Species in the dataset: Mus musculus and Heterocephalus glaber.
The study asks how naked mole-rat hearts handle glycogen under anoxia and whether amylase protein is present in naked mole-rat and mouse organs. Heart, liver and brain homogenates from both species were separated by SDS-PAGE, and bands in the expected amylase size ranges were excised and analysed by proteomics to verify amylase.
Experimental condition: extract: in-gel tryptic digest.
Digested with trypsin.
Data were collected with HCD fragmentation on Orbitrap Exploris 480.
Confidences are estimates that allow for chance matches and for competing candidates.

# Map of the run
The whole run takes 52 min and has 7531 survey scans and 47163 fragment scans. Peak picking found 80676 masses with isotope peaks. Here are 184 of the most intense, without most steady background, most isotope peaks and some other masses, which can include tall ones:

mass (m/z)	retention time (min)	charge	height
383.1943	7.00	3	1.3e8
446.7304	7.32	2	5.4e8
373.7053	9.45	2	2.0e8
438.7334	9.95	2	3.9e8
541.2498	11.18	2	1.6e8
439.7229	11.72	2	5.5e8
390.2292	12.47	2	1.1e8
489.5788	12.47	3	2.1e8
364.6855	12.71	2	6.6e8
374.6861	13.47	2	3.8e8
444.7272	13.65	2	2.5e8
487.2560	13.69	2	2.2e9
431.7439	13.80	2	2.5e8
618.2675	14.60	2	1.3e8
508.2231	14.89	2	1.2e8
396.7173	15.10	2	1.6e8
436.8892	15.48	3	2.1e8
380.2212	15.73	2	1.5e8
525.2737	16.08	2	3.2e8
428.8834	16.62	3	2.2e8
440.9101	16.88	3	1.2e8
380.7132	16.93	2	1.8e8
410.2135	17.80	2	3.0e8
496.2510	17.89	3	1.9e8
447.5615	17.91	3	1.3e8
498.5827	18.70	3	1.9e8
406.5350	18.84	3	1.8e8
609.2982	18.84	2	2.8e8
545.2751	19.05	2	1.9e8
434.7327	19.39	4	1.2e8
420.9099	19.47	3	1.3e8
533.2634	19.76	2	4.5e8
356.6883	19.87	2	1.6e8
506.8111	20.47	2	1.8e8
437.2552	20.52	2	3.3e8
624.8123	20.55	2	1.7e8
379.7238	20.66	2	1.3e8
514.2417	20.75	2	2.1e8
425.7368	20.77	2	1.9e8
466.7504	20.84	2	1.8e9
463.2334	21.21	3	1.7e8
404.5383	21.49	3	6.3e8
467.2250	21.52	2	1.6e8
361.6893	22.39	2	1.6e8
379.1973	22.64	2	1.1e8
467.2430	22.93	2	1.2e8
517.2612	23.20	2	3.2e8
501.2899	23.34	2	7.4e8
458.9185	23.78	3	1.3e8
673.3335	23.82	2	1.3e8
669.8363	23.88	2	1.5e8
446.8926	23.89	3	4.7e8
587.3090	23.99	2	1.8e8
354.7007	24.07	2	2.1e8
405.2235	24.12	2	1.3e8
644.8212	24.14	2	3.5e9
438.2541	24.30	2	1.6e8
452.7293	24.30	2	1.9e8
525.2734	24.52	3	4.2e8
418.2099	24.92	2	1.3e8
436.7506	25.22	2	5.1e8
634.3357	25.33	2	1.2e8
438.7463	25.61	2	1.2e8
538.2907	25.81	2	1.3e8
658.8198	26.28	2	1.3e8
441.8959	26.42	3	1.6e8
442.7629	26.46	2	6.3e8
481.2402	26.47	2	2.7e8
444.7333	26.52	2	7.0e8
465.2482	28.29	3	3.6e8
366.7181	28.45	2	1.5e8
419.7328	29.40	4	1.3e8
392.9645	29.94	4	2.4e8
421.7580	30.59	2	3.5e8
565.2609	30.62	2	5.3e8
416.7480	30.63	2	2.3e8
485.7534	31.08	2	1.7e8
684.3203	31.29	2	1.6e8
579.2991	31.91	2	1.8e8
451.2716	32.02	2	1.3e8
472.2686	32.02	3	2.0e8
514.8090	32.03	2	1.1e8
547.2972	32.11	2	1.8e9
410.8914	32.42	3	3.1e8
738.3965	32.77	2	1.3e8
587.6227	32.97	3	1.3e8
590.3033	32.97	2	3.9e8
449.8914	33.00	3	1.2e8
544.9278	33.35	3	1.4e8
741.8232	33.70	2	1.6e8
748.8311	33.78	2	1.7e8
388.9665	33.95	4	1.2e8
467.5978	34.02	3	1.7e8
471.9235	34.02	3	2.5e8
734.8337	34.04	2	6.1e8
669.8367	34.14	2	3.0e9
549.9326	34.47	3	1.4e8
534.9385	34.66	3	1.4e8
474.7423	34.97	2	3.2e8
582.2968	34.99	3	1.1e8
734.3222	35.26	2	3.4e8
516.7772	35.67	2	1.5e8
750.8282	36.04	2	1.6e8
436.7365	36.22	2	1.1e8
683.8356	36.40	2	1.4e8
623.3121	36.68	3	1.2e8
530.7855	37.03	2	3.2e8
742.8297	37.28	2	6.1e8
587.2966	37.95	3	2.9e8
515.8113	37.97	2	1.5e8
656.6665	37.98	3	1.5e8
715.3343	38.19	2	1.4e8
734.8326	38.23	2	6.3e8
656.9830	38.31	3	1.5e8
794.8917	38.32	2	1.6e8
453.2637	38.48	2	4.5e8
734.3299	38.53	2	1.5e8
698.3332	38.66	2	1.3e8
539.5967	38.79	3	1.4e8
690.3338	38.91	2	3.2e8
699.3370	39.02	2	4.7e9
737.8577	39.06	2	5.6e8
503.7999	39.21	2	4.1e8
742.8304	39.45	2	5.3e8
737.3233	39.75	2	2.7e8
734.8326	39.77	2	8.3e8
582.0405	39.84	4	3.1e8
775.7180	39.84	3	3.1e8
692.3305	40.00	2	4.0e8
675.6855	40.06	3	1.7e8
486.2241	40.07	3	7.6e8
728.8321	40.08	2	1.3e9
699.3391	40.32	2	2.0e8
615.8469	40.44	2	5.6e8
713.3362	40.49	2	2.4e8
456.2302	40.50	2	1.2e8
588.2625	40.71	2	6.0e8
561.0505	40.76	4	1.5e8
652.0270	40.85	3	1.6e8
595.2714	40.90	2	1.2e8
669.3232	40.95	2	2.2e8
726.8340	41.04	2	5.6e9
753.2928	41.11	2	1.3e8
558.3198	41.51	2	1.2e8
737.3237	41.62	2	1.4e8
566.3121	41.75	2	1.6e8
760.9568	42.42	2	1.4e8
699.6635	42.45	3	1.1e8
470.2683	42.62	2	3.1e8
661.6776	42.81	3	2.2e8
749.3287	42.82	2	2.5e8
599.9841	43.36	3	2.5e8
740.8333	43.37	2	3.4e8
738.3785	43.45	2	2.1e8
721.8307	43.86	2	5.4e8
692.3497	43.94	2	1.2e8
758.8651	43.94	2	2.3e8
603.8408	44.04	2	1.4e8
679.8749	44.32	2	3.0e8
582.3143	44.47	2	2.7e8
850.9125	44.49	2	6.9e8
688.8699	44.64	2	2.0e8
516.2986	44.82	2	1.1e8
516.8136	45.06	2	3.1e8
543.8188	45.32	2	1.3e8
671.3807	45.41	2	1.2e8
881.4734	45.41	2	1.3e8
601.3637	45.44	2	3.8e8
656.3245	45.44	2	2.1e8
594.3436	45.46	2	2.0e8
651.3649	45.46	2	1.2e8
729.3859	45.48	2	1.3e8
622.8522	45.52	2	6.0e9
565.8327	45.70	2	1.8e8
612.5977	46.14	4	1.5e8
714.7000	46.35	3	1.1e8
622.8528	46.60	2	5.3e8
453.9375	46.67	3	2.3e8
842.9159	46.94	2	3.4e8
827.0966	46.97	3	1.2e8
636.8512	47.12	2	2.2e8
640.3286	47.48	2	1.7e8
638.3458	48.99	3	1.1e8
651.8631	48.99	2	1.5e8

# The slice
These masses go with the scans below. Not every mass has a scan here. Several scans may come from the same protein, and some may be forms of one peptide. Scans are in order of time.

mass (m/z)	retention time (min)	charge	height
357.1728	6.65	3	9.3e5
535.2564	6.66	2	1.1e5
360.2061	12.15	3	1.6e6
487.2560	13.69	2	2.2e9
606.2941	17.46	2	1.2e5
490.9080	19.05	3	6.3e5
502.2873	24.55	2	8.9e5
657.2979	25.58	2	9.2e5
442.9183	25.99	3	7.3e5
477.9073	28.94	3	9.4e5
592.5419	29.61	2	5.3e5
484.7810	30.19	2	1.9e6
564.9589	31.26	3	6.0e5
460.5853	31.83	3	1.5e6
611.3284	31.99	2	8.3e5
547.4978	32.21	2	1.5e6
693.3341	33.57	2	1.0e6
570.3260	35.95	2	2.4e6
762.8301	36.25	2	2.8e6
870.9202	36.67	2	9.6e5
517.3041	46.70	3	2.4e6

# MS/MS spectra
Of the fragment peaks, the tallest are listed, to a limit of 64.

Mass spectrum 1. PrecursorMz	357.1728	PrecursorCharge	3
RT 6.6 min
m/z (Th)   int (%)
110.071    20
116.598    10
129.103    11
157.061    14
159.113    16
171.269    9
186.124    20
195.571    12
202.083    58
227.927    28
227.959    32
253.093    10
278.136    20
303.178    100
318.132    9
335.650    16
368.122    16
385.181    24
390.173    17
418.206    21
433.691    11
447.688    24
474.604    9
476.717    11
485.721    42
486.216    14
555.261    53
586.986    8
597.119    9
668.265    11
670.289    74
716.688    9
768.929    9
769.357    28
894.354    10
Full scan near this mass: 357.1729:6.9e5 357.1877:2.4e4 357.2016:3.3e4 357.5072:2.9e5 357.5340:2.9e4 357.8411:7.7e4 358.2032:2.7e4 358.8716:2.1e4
Peak assignments: imm(H) = 110.071; a2 = 159.113; internal-SN = 202.083; internal-DH = 253.093; y4++ = 278.136; y2 = 303.178; y5++ = 335.650; internal-DHD = 368.122; y6++ = 385.181; y3 = 418.206; y7-NH3++ = 433.691; y8-H2O++ = 476.717; y8++ = 485.721; y4 = 555.261; y5 = 670.289; y6 = 769.357
Candidate: VSNVDHDQR
Conf.: 99%

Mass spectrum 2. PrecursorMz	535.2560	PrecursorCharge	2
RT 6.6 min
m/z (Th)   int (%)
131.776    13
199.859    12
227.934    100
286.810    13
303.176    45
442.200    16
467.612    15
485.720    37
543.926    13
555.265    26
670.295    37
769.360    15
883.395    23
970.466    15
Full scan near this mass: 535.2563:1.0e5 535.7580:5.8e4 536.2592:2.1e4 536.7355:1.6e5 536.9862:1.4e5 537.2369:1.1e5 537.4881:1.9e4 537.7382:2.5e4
Same neutral mass as scan 1, at another charge and at about the same time. The peaks in common include that scan's y2, y4, y5, y6 and y8++.
Peak assignments: y2 = 303.176; y7++ = 442.200; y8++ = 485.720; y4 = 555.265; y5 = 670.295; y6 = 769.360; y7 = 883.395
Candidate: VSNVDHDQR
Conf.: 99%

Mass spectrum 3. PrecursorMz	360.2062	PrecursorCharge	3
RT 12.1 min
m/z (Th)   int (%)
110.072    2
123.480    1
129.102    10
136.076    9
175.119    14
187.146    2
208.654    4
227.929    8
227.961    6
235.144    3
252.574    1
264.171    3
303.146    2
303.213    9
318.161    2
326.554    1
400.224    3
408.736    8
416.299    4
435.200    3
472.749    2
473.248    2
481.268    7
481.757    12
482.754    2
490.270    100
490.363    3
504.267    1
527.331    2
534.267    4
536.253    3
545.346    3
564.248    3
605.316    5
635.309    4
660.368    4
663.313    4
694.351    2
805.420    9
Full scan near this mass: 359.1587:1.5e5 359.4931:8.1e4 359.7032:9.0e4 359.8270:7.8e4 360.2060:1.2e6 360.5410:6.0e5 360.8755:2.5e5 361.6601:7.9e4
Peak assignments: imm(Y) = 136.076; y1 = 175.119; y3++ = 208.654; a2 = 235.144; y4-H2O++ = 264.171; y2 = 303.213; y6-NH3++ = 400.224; y6++ = 408.736; y3 = 416.299; internal-YRD = 435.200; y7-H2O++ = 481.268; y7-NH3++ = 481.757; y7++ = 490.270; y4-H2O = 527.331; b4 = 534.267; y4 = 545.346; y5 = 660.368; b5 = 663.313
Candidate: VYRDELKR
Conf.: 99%

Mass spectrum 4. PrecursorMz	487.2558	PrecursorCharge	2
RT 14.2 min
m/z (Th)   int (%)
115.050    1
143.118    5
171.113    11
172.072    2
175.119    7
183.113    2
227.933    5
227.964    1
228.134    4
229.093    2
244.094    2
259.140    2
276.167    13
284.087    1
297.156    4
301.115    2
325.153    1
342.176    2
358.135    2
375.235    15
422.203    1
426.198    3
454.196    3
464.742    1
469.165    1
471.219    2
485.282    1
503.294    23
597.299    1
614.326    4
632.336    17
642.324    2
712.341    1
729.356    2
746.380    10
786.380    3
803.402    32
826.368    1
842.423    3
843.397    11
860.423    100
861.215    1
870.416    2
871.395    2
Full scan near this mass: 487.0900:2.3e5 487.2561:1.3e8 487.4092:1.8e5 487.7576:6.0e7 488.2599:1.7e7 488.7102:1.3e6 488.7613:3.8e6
Peak assignments: none made
Candidate: none found

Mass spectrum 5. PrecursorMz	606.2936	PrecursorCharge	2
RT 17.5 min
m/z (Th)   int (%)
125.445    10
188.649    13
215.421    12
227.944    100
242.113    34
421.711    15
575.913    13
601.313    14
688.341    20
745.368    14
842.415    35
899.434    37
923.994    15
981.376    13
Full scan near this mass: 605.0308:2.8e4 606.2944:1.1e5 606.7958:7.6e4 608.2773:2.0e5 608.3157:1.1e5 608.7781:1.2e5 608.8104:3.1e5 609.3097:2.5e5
Peak assignments: b3 = 242.113; y10++ = 421.711; y7 = 601.313; y8 = 688.341; y9 = 745.368; y10 = 842.415; y11 = 899.434
Candidate: (ac)-AGAAGPGSGPGSAGR
Conf.: 90%

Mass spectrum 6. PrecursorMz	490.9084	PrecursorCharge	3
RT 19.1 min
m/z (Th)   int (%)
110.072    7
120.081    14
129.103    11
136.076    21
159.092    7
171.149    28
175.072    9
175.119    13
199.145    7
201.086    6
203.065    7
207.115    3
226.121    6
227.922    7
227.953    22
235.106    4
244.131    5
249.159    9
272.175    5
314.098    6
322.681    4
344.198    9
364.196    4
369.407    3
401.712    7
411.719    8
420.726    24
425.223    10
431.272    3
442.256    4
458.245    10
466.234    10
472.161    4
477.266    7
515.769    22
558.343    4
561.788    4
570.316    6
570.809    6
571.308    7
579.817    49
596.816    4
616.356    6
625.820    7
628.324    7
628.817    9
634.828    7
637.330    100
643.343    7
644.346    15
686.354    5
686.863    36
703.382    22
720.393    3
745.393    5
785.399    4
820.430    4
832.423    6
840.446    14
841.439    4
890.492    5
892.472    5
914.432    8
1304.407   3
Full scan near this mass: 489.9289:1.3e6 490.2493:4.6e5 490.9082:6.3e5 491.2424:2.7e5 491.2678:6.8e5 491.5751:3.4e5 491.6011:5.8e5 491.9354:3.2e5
Peak assignments: imm(H) = 110.072; imm(W) = 159.092; a2 = 175.072; y1 = 175.119; b2 = 203.065; b3-H2O = 314.098; y8-H2O++ = 411.719; y8++ = 420.726; y4 = 431.272; y9++ = 477.266; y10-NH3++ = 561.788; y10++ = 570.316; y6 = 616.356; y11-H2O++ = 625.820; y11++ = 634.828; y7-NH3 = 686.354; y7 = 703.382; y8 = 840.446
Candidate: DSEWIHSGQAGKR
Conf.: 99%

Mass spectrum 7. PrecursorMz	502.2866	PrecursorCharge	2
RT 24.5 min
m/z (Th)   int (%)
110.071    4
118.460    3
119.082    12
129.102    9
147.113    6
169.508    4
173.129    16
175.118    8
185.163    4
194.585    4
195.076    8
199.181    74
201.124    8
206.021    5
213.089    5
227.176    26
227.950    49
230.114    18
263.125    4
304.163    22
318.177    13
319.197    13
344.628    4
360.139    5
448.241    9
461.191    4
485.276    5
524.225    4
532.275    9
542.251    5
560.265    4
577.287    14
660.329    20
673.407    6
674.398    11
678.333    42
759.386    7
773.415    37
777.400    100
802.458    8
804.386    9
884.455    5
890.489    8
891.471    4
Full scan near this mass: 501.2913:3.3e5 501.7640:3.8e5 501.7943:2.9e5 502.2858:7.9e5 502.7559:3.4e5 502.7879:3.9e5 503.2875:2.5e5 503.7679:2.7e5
Peak assignments: y1-H2O = 129.102; y1 = 147.113; a2 = 199.181; y2-NH3 = 201.124; b2 = 227.176; y3 = 319.197; internal-TEE = 360.139; y4 = 448.241; internal-TEET = 461.191; y5-NH3 = 560.265; y5 = 577.287; y6-H2O = 660.329; y6 = 678.333; y7-H2O = 759.386; y7 = 777.400; y8 = 890.489
Candidate: LIVTEETAK
Conf.: 99%

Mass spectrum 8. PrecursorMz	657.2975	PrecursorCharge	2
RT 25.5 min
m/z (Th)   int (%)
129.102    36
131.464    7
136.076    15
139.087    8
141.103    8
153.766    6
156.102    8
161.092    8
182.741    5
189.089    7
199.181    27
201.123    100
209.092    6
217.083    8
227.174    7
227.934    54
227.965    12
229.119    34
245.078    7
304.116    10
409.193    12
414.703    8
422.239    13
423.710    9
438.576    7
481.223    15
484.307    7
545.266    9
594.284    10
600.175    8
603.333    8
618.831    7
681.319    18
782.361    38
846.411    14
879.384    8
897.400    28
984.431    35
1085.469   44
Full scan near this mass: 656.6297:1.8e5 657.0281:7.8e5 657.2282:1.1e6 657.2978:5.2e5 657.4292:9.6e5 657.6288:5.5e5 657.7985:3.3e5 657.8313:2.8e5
Peak assignments: y1-H2O = 129.102; a2 = 201.123; internal-DT = 217.083; b2 = 229.119; internal-TSD = 304.116; y3 = 422.239; y5 = 594.284; y6 = 681.319; y7 = 782.361; y8-H2O = 879.384; y8 = 897.400; y9 = 984.431; y10 = 1085.469
Candidate: DITSDTSGDFQK
Conf.: 99%

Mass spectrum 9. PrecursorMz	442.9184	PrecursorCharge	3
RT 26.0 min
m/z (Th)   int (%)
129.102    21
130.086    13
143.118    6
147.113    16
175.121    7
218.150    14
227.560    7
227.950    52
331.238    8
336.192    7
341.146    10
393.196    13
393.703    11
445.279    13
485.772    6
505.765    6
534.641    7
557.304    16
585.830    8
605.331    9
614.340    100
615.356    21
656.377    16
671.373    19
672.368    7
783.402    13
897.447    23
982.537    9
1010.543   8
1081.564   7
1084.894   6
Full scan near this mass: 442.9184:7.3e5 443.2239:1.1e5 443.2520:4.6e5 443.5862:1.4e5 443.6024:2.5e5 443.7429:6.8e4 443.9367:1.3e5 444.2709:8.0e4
Peak assignments: a2 = 129.102; y1-NH3 = 130.086; y1 = 147.113; y2 = 218.150; y3 = 331.238; y6++ = 336.192; internal-PEN = 341.146; y4 = 445.279; y10++ = 585.830; y11-H2O++ = 605.331; y11++ = 614.340; b6 = 656.377; y6 = 671.373
Candidate: VGIRETPENLAK
Conf.: 99%

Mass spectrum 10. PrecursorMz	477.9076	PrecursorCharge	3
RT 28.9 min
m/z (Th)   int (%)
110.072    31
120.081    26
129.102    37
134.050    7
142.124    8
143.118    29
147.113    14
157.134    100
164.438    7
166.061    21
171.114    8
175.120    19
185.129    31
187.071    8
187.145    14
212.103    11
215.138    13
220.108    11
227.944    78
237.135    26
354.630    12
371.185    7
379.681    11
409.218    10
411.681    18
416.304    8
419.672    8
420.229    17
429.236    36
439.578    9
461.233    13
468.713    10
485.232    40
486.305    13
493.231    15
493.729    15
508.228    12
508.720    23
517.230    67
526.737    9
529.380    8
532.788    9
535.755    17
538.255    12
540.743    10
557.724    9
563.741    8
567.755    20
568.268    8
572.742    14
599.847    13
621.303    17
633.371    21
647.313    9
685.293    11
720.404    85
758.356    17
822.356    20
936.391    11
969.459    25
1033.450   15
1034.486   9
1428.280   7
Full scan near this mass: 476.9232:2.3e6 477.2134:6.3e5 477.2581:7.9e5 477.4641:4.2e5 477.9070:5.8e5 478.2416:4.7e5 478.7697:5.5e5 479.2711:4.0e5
Peak assignments: imm(H) = 110.072; imm(F) = 120.081; a2 = 157.134; y1 = 175.120; b2 = 185.129; y6-CH4SO++ = 379.681; y3 = 409.218; y6++ = 411.681; y7++ = 468.713; y8-CH4SO++ = 485.232; y8-H2O++ = 508.228; y8-NH3++ = 508.720; y8++ = 517.230; y9-CH4SO++ = 535.755; y4 = 538.255; y9++ = 567.755; y5-CH4SO = 621.303; y5 = 685.293; y6-CH4SO = 758.356; y6 = 822.356; y7 = 936.391; y8-CH4SO = 969.459; y8 = 1033.450
Candidate: AILTPNHM(ox)EFSR
Conf.: 99%

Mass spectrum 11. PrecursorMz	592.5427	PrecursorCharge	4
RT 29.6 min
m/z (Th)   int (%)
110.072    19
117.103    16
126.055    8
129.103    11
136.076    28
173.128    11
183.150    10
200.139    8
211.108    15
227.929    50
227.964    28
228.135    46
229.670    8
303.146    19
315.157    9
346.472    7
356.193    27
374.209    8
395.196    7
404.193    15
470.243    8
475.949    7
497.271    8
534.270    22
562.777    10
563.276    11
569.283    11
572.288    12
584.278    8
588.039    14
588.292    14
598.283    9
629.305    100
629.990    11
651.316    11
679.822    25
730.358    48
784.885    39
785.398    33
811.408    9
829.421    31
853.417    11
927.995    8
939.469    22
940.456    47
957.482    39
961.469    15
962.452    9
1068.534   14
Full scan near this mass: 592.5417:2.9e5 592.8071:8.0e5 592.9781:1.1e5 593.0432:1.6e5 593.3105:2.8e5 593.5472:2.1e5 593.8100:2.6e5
Peak assignments: none made
Candidate: unassigned

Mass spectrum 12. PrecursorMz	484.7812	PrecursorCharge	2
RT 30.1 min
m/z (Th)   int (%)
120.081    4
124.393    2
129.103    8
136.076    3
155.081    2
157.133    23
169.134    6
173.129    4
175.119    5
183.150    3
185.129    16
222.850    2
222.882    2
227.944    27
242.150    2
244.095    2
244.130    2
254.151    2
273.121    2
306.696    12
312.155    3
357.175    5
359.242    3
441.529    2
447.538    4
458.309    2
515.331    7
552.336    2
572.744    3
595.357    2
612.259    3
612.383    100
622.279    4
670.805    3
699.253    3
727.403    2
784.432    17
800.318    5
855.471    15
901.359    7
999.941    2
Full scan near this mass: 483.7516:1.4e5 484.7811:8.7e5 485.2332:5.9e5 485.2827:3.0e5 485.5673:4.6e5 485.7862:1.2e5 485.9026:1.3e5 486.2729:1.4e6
Peak assignments: internal-PG = 155.081; a2 = 157.133; y1 = 175.119; b2 = 185.129; b3 = 242.150; internal-AGD = 244.095; internal-PGV = 254.151; y6++ = 306.696; b4 = 357.175; y3 = 359.242; y4 = 458.309; y5 = 515.331; y6-NH3 = 595.357; y6 = 612.383; y7 = 727.403; y8 = 784.432; y9 = 855.471
Candidate: LAGDPGVALR
Conf.: 99%

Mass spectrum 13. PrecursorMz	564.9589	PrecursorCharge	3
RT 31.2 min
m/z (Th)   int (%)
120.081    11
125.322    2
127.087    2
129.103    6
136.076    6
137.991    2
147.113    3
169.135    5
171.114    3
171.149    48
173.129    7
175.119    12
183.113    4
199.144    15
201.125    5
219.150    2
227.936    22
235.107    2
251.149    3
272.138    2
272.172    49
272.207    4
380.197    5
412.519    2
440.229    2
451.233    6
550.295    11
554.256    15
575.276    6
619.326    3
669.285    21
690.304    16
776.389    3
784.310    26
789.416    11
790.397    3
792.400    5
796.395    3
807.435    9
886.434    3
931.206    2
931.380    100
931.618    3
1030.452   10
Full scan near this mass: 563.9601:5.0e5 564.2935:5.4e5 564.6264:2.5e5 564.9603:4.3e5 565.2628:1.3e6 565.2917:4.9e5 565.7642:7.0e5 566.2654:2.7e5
Peak assignments: y1 = 175.119; b2 = 251.149; y2 = 272.172; b3 = 380.197; b4 = 451.233; b5 = 550.295; y5 = 575.276; y6 = 690.304; b8-H2O = 789.416; y15++ = 790.397; b8 = 807.435; y8 = 886.434
Candidate: LHEAVLSGPVDSTDPR
Conf.: 99%
Probable co-eluting peptide: VVFDDTYDR, 2+, precursor 565.26. Ions: b2 = 199.144; y4 = 554.256; y5 = 669.285; y6 = 784.310; y7 = 931.380; y8 = 1030.452

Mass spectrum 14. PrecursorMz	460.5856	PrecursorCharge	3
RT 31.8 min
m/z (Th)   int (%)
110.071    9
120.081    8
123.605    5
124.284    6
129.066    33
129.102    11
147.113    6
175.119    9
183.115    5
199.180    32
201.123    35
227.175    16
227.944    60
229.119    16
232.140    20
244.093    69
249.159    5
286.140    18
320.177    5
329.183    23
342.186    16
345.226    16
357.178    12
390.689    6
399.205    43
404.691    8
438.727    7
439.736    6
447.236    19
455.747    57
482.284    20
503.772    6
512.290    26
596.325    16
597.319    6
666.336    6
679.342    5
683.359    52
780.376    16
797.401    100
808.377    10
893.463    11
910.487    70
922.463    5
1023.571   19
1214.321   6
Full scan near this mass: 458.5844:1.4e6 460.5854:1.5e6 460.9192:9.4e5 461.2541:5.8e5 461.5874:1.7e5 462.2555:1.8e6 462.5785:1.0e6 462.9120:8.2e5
Peak assignments: imm(H) = 110.071; b2 = 129.066; y1 = 175.119; internal-II-CO = 199.180; internal-DI-CO = 201.123; internal-II = 227.175; internal-DI = 229.119; y2 = 232.140; b3 = 244.093; internal-GDI = 286.140; a4 = 329.183; y6++ = 342.186; y3 = 345.226; b4 = 357.178; y7-NH3++ = 390.689; y7++ = 399.205; y8-NH3++ = 447.236; y8++ = 455.747; y4 = 482.284; y9-NH3++ = 503.772; y9++ = 512.290; y5 = 596.325; y6-NH3 = 666.336; y6 = 683.359; y7-NH3 = 780.376; y7 = 797.401; y8-NH3 = 893.463; y8 = 910.487; y9 = 1023.571
Candidate: AGDIILNSNHIGR
Conf.: 99%

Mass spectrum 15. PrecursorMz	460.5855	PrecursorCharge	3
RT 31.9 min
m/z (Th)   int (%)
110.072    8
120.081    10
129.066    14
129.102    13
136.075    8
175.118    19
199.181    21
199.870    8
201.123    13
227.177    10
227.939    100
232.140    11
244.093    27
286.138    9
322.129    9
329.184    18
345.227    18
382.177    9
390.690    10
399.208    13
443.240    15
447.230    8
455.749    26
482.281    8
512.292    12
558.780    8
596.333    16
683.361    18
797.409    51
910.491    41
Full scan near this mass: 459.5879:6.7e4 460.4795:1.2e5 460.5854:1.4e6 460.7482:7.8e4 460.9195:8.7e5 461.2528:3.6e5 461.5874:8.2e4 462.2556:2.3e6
The same precursor as scan 14 and at about the same time. Shared peaks include that scan's y4, y5, y6, y7, y7++, y8, y8++ and y9++.
Peak assignments: imm(H) = 110.072; b2 = 129.066; y1 = 175.118; internal-II-CO = 199.181; internal-II = 227.177; y2 = 232.140; b3 = 244.093; y3 = 345.227; y7-NH3++ = 390.690; y7++ = 399.208; y8-NH3++ = 447.230; y8++ = 455.749; y4 = 482.281; y9++ = 512.292; y5 = 596.333; y6 = 683.361; y7 = 797.409; y8 = 910.491
Candidate: AGDIILNSNHIGR
Conf.: 99%

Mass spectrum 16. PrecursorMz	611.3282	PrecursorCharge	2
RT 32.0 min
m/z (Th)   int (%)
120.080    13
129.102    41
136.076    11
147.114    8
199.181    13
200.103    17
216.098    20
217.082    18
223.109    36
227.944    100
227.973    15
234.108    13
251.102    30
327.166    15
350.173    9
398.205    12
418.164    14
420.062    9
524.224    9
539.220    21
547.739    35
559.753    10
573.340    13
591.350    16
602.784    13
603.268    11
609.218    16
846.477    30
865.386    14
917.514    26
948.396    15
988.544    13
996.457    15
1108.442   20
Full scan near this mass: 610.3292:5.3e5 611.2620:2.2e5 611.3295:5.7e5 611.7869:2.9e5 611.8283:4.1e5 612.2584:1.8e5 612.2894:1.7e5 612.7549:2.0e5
Peak assignments: imm(Y) = 136.076; y2-H2O = 216.098; y2-NH3 = 217.082; a2 = 223.109; y2 = 234.108; b2 = 251.102; internal-PSAA = 327.166; b3 = 350.173; internal-PSAAA = 398.205; b5-H2O = 573.340; b5 = 591.350; b8 = 846.477; b9 = 917.514; b10 = 988.544
Candidate: SYVKLPSAAAQS
Conf.: 99%

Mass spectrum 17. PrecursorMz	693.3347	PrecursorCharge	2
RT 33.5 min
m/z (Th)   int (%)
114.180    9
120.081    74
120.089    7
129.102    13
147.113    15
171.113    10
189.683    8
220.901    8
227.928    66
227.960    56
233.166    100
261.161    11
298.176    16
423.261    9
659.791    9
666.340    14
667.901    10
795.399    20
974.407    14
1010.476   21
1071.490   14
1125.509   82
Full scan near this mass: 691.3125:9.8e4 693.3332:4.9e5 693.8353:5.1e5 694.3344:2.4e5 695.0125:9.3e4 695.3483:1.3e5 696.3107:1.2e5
Peak assignments: imm(F) = 120.081; y1-H2O = 129.102; y1 = 147.113; a2 = 233.166; b2 = 261.161; y3 = 423.261; y5 = 666.340; y6 = 795.399; y8 = 1010.476; y9 = 1125.509
Candidate: FIDSQEQDYIK
Conf.: 95%

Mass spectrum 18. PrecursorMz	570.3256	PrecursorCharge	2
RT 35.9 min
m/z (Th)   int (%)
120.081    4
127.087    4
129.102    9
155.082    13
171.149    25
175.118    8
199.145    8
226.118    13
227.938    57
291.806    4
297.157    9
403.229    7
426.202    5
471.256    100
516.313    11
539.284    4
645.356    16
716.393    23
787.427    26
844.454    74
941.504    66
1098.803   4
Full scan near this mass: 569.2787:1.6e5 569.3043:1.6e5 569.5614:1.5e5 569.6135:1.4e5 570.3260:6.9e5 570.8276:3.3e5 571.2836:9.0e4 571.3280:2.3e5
Peak assignments: internal-PG-CO = 127.087; internal-PG = 155.082; a2 = 171.149; y1 = 175.118; b2 = 199.145; internal-PGA = 226.118; internal-PGAA = 297.157; y3 = 403.229; y9++ = 471.256; y4 = 516.313; internal-PGAAEL = 539.284; y5 = 645.356; y6 = 716.393; y7 = 787.427; y8 = 844.454; y9 = 941.504
Candidate: VVPGAAELVER
Conf.: 99%

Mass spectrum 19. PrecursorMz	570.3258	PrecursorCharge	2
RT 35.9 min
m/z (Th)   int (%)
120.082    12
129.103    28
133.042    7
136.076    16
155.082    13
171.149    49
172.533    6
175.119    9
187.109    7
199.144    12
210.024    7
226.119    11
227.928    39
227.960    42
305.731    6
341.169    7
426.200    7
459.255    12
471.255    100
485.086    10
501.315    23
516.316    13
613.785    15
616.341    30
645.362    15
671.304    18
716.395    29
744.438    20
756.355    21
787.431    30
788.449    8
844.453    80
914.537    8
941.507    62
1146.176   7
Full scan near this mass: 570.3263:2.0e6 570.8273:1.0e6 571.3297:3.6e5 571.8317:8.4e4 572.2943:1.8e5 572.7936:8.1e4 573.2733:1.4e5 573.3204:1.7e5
Same precursor as scan 18 and at about the same time. Recurring here: that scan's y1, y4, y5, y6, y7, y8, y9 and y9++.
Peak assignments: internal-PG = 155.082; a2 = 171.149; y1 = 175.119; b2 = 199.144; internal-PGA = 226.119; internal-PGAAE = 426.200; y9++ = 471.255; y4 = 516.316; y5 = 645.362; y6 = 716.395; y7 = 787.431; y8 = 844.453; y9 = 941.507
Candidate: VVPGAAELVER
Conf.: 99%

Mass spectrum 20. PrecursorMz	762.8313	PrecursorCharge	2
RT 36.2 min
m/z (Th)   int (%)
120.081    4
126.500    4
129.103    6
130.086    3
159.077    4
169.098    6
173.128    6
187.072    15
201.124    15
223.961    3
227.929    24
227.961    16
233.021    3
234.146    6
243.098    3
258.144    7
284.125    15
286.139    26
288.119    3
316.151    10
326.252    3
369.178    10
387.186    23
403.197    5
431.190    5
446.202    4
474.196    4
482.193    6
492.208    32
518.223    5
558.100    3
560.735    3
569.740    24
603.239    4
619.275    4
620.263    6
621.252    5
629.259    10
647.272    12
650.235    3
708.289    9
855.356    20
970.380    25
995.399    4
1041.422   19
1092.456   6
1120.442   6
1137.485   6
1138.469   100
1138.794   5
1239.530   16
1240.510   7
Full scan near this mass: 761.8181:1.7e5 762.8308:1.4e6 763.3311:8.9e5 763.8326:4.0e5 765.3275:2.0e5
Peak assignments: none made
Candidate: unknown

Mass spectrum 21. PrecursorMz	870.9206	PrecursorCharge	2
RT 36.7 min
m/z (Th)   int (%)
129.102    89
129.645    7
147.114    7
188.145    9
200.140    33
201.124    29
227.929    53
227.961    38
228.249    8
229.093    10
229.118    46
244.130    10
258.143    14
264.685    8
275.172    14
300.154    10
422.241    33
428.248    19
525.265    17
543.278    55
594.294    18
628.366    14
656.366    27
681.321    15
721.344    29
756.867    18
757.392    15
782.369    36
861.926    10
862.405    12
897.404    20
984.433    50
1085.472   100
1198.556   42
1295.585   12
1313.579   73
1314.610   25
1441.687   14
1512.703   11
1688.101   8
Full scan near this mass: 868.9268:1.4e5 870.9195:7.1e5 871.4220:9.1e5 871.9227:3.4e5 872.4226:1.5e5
Relative to scan 8, the neutral mass is about 427.25 Da heavier. The peaks in common include scan 8's b2, y3, y5, y6, y7, y8, y9 and y10.
Peak assignments: y1-H2O = 129.102; y1 = 147.114; internal-AK = 200.140; a2 = 201.124; b2 = 229.118; internal-KD = 244.130; y2-NH3 = 258.143; y2 = 275.172; b3 = 300.154; y3 = 422.241; b4 = 428.248; b5-H2O = 525.265; b5 = 543.278; y5 = 594.294; a6 = 628.366; b6 = 656.366; y6 = 681.321; y13++ = 721.344; y14++ = 756.867; y7 = 782.369; precursor-H2O++ = 861.926; precursor-NH3++ = 862.405; y8 = 897.404; y9 = 984.433; y10 = 1085.472; y11 = 1198.556; y12-H2O = 1295.585; y12 = 1313.579; y13 = 1441.687; y14 = 1512.703
Candidate: DLAKDITSDTSGDFQK
Conf.: 99%

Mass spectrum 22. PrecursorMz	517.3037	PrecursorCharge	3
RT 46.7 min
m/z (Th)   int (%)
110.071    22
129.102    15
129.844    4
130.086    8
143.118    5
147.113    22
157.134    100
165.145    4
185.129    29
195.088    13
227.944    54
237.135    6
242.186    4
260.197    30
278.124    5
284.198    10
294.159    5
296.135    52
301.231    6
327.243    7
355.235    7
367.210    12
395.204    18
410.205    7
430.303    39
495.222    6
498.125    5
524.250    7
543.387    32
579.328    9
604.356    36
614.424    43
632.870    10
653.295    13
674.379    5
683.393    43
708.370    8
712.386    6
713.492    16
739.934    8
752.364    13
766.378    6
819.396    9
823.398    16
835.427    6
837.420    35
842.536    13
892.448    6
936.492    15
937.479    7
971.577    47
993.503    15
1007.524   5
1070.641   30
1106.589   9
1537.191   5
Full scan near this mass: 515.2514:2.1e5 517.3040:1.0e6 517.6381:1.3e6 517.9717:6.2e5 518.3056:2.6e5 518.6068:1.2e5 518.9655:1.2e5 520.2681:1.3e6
Peak assignments: imm(H) = 110.071; y1-H2O = 129.102; y1-NH3 = 130.086; y1 = 147.113; a2 = 157.134; b2 = 185.129; internal-GH = 195.088; internal-HV = 237.135; y2-H2O = 242.186; y2 = 260.197; internal-TGH-H2O = 278.124; internal-VAL = 284.198; internal-GHV = 294.159; internal-TGH = 296.135; internal-ALGL = 355.235; internal-TGHV = 395.204; b8-H2O++ = 410.205; y4 = 430.303; internal-HVEE = 495.222; y5 = 543.387; b6 = 579.328; y11++ = 604.356; y6 = 614.424; y12++ = 632.870; y13-H2O++ = 674.379; y13++ = 683.393; b7 = 708.370; y7 = 713.492; y14++ = 739.934; b8-H2O = 819.396; y8 = 842.536; y9 = 971.577; b10 = 1007.524; y10 = 1070.641
Candidate: ALTGHVEEVALGLLK
Conf.: 99%

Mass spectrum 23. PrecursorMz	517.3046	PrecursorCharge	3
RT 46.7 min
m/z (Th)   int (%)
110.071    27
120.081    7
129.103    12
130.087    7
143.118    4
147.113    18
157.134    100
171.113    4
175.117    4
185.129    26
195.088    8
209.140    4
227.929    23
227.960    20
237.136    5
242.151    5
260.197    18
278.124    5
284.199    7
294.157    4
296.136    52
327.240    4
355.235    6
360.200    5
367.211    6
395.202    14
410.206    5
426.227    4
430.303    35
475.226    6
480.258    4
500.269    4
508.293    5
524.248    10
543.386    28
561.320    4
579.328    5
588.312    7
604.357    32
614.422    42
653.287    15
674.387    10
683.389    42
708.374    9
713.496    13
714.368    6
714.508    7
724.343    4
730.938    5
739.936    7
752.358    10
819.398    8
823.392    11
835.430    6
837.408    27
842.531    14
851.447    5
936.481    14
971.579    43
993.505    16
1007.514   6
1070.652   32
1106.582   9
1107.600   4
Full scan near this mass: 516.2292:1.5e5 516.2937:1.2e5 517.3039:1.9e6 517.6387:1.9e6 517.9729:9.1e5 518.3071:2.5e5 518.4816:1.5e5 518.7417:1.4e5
The same precursor as scan 22 and at about the same time. The peaks in common include scan 22's y6, y7, y8, y9, y10, y11++, y13++ and y14++.
Peak assignments: imm(H) = 110.071; y1-H2O = 129.103; y1-NH3 = 130.087; internal-VA-CO = 143.118; y1 = 147.113; a2 = 157.134; internal-VA = 171.113; b2 = 185.129; internal-GH = 195.088; internal-HV-CO = 209.140; internal-HV = 237.136; internal-ALG = 242.151; y2 = 260.197; internal-TGH-H2O = 278.124; internal-VAL = 284.199; internal-GHV = 294.157; internal-TGH = 296.136; internal-ALGL = 355.235; internal-TGHV = 395.202; b8-H2O++ = 410.206; y4 = 430.303; b5 = 480.258; y5 = 543.386; b6-H2O = 561.320; b6 = 579.328; y11++ = 604.357; y6 = 614.422; y13-H2O++ = 674.387; y13++ = 683.389; b7 = 708.374; y7 = 713.496; y14-H2O++ = 730.938; y14++ = 739.936; b8-H2O = 819.398; b8 = 837.408; y8 = 842.531; b9 = 936.481; y9 = 971.579; b10 = 1007.514; y10 = 1070.652
Candidate: ALTGHVEEVALGLLK
Conf.: 99%

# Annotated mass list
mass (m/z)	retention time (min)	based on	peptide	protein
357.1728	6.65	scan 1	VSNVDHDQR	MRPL2
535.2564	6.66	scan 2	VSNVDHDQR	MRPL2
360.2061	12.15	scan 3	VYRDELKR	ANXA1
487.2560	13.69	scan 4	no label	-
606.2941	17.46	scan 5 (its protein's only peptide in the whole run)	(ac)-AGAAGPGSGPGSAGR	Ppp2r1b (rests on one peptide)
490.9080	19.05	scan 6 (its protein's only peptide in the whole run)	DSEWIHSGQAGKR	CD151 antigen (G5C8G1) (rests on one peptide)
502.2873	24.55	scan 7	LIVTEETAK	FARSB
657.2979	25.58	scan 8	DITSDTSGDFQK	ANXA1
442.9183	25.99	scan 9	VGIRETPENLAK	FARSB
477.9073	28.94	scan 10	AILTPNHM(ox)EFSR	Naxd
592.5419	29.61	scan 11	no label	-
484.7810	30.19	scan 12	LAGDPGVALR	Pdxp
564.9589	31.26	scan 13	LHEAVLSGPVDSTDPR	Naxd
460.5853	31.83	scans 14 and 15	AGDIILNSNHIGR	MRPL2
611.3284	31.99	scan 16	SYVKLPSAAAQS	MRPL2
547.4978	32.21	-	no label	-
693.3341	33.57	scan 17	FIDSQEQDYIK	ANXA1
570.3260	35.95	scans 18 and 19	VVPGAAELVER	Pdxp
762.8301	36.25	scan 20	no label	-
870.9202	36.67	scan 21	DLAKDITSDTSGDFQK	ANXA1
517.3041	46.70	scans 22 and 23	ALTGHVEEVALGLLK	ANXA1

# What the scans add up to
- Scans 1, 2, 14, 15 and 16: 3 peptides of Large ribosomal subunit protein uL2m (MRPL2, A0A0P6K8V9, Heterocephalus glaber). These scans cover residues 160-172, 248-256 and 295-306 of its 306 residues.
- Scans 3, 8, 17, 21, 22 and 23: 5 peptides of Annexin (ANXA1, G5AS29, Heterocephalus glaber). These scans cover residues 13-23, 99-113 and 155-178 of its 346 residues.
- Scans 7 and 9: 2 peptides of Phenylalanine--tRNA ligase beta subunit (FARSB, G5BGY3, Heterocephalus glaber). These scans cover residues 108-116 and 318-329 of its 589 residues.
- Scans 10 and 13: 2 peptides of ATP-dependent (S)-NAD(P)H-hydrate dehydratase (Naxd, A0AAX6RH02, Heterocephalus glaber). These scans cover residues 225-252 of its 371 residues.
- Scans 12, 18 and 19: 2 peptides of Chronophin (Pdxp, A0AAX6P8E6, Heterocephalus glaber). These scans cover residues 36-46 and 129-138 of its 292 residues.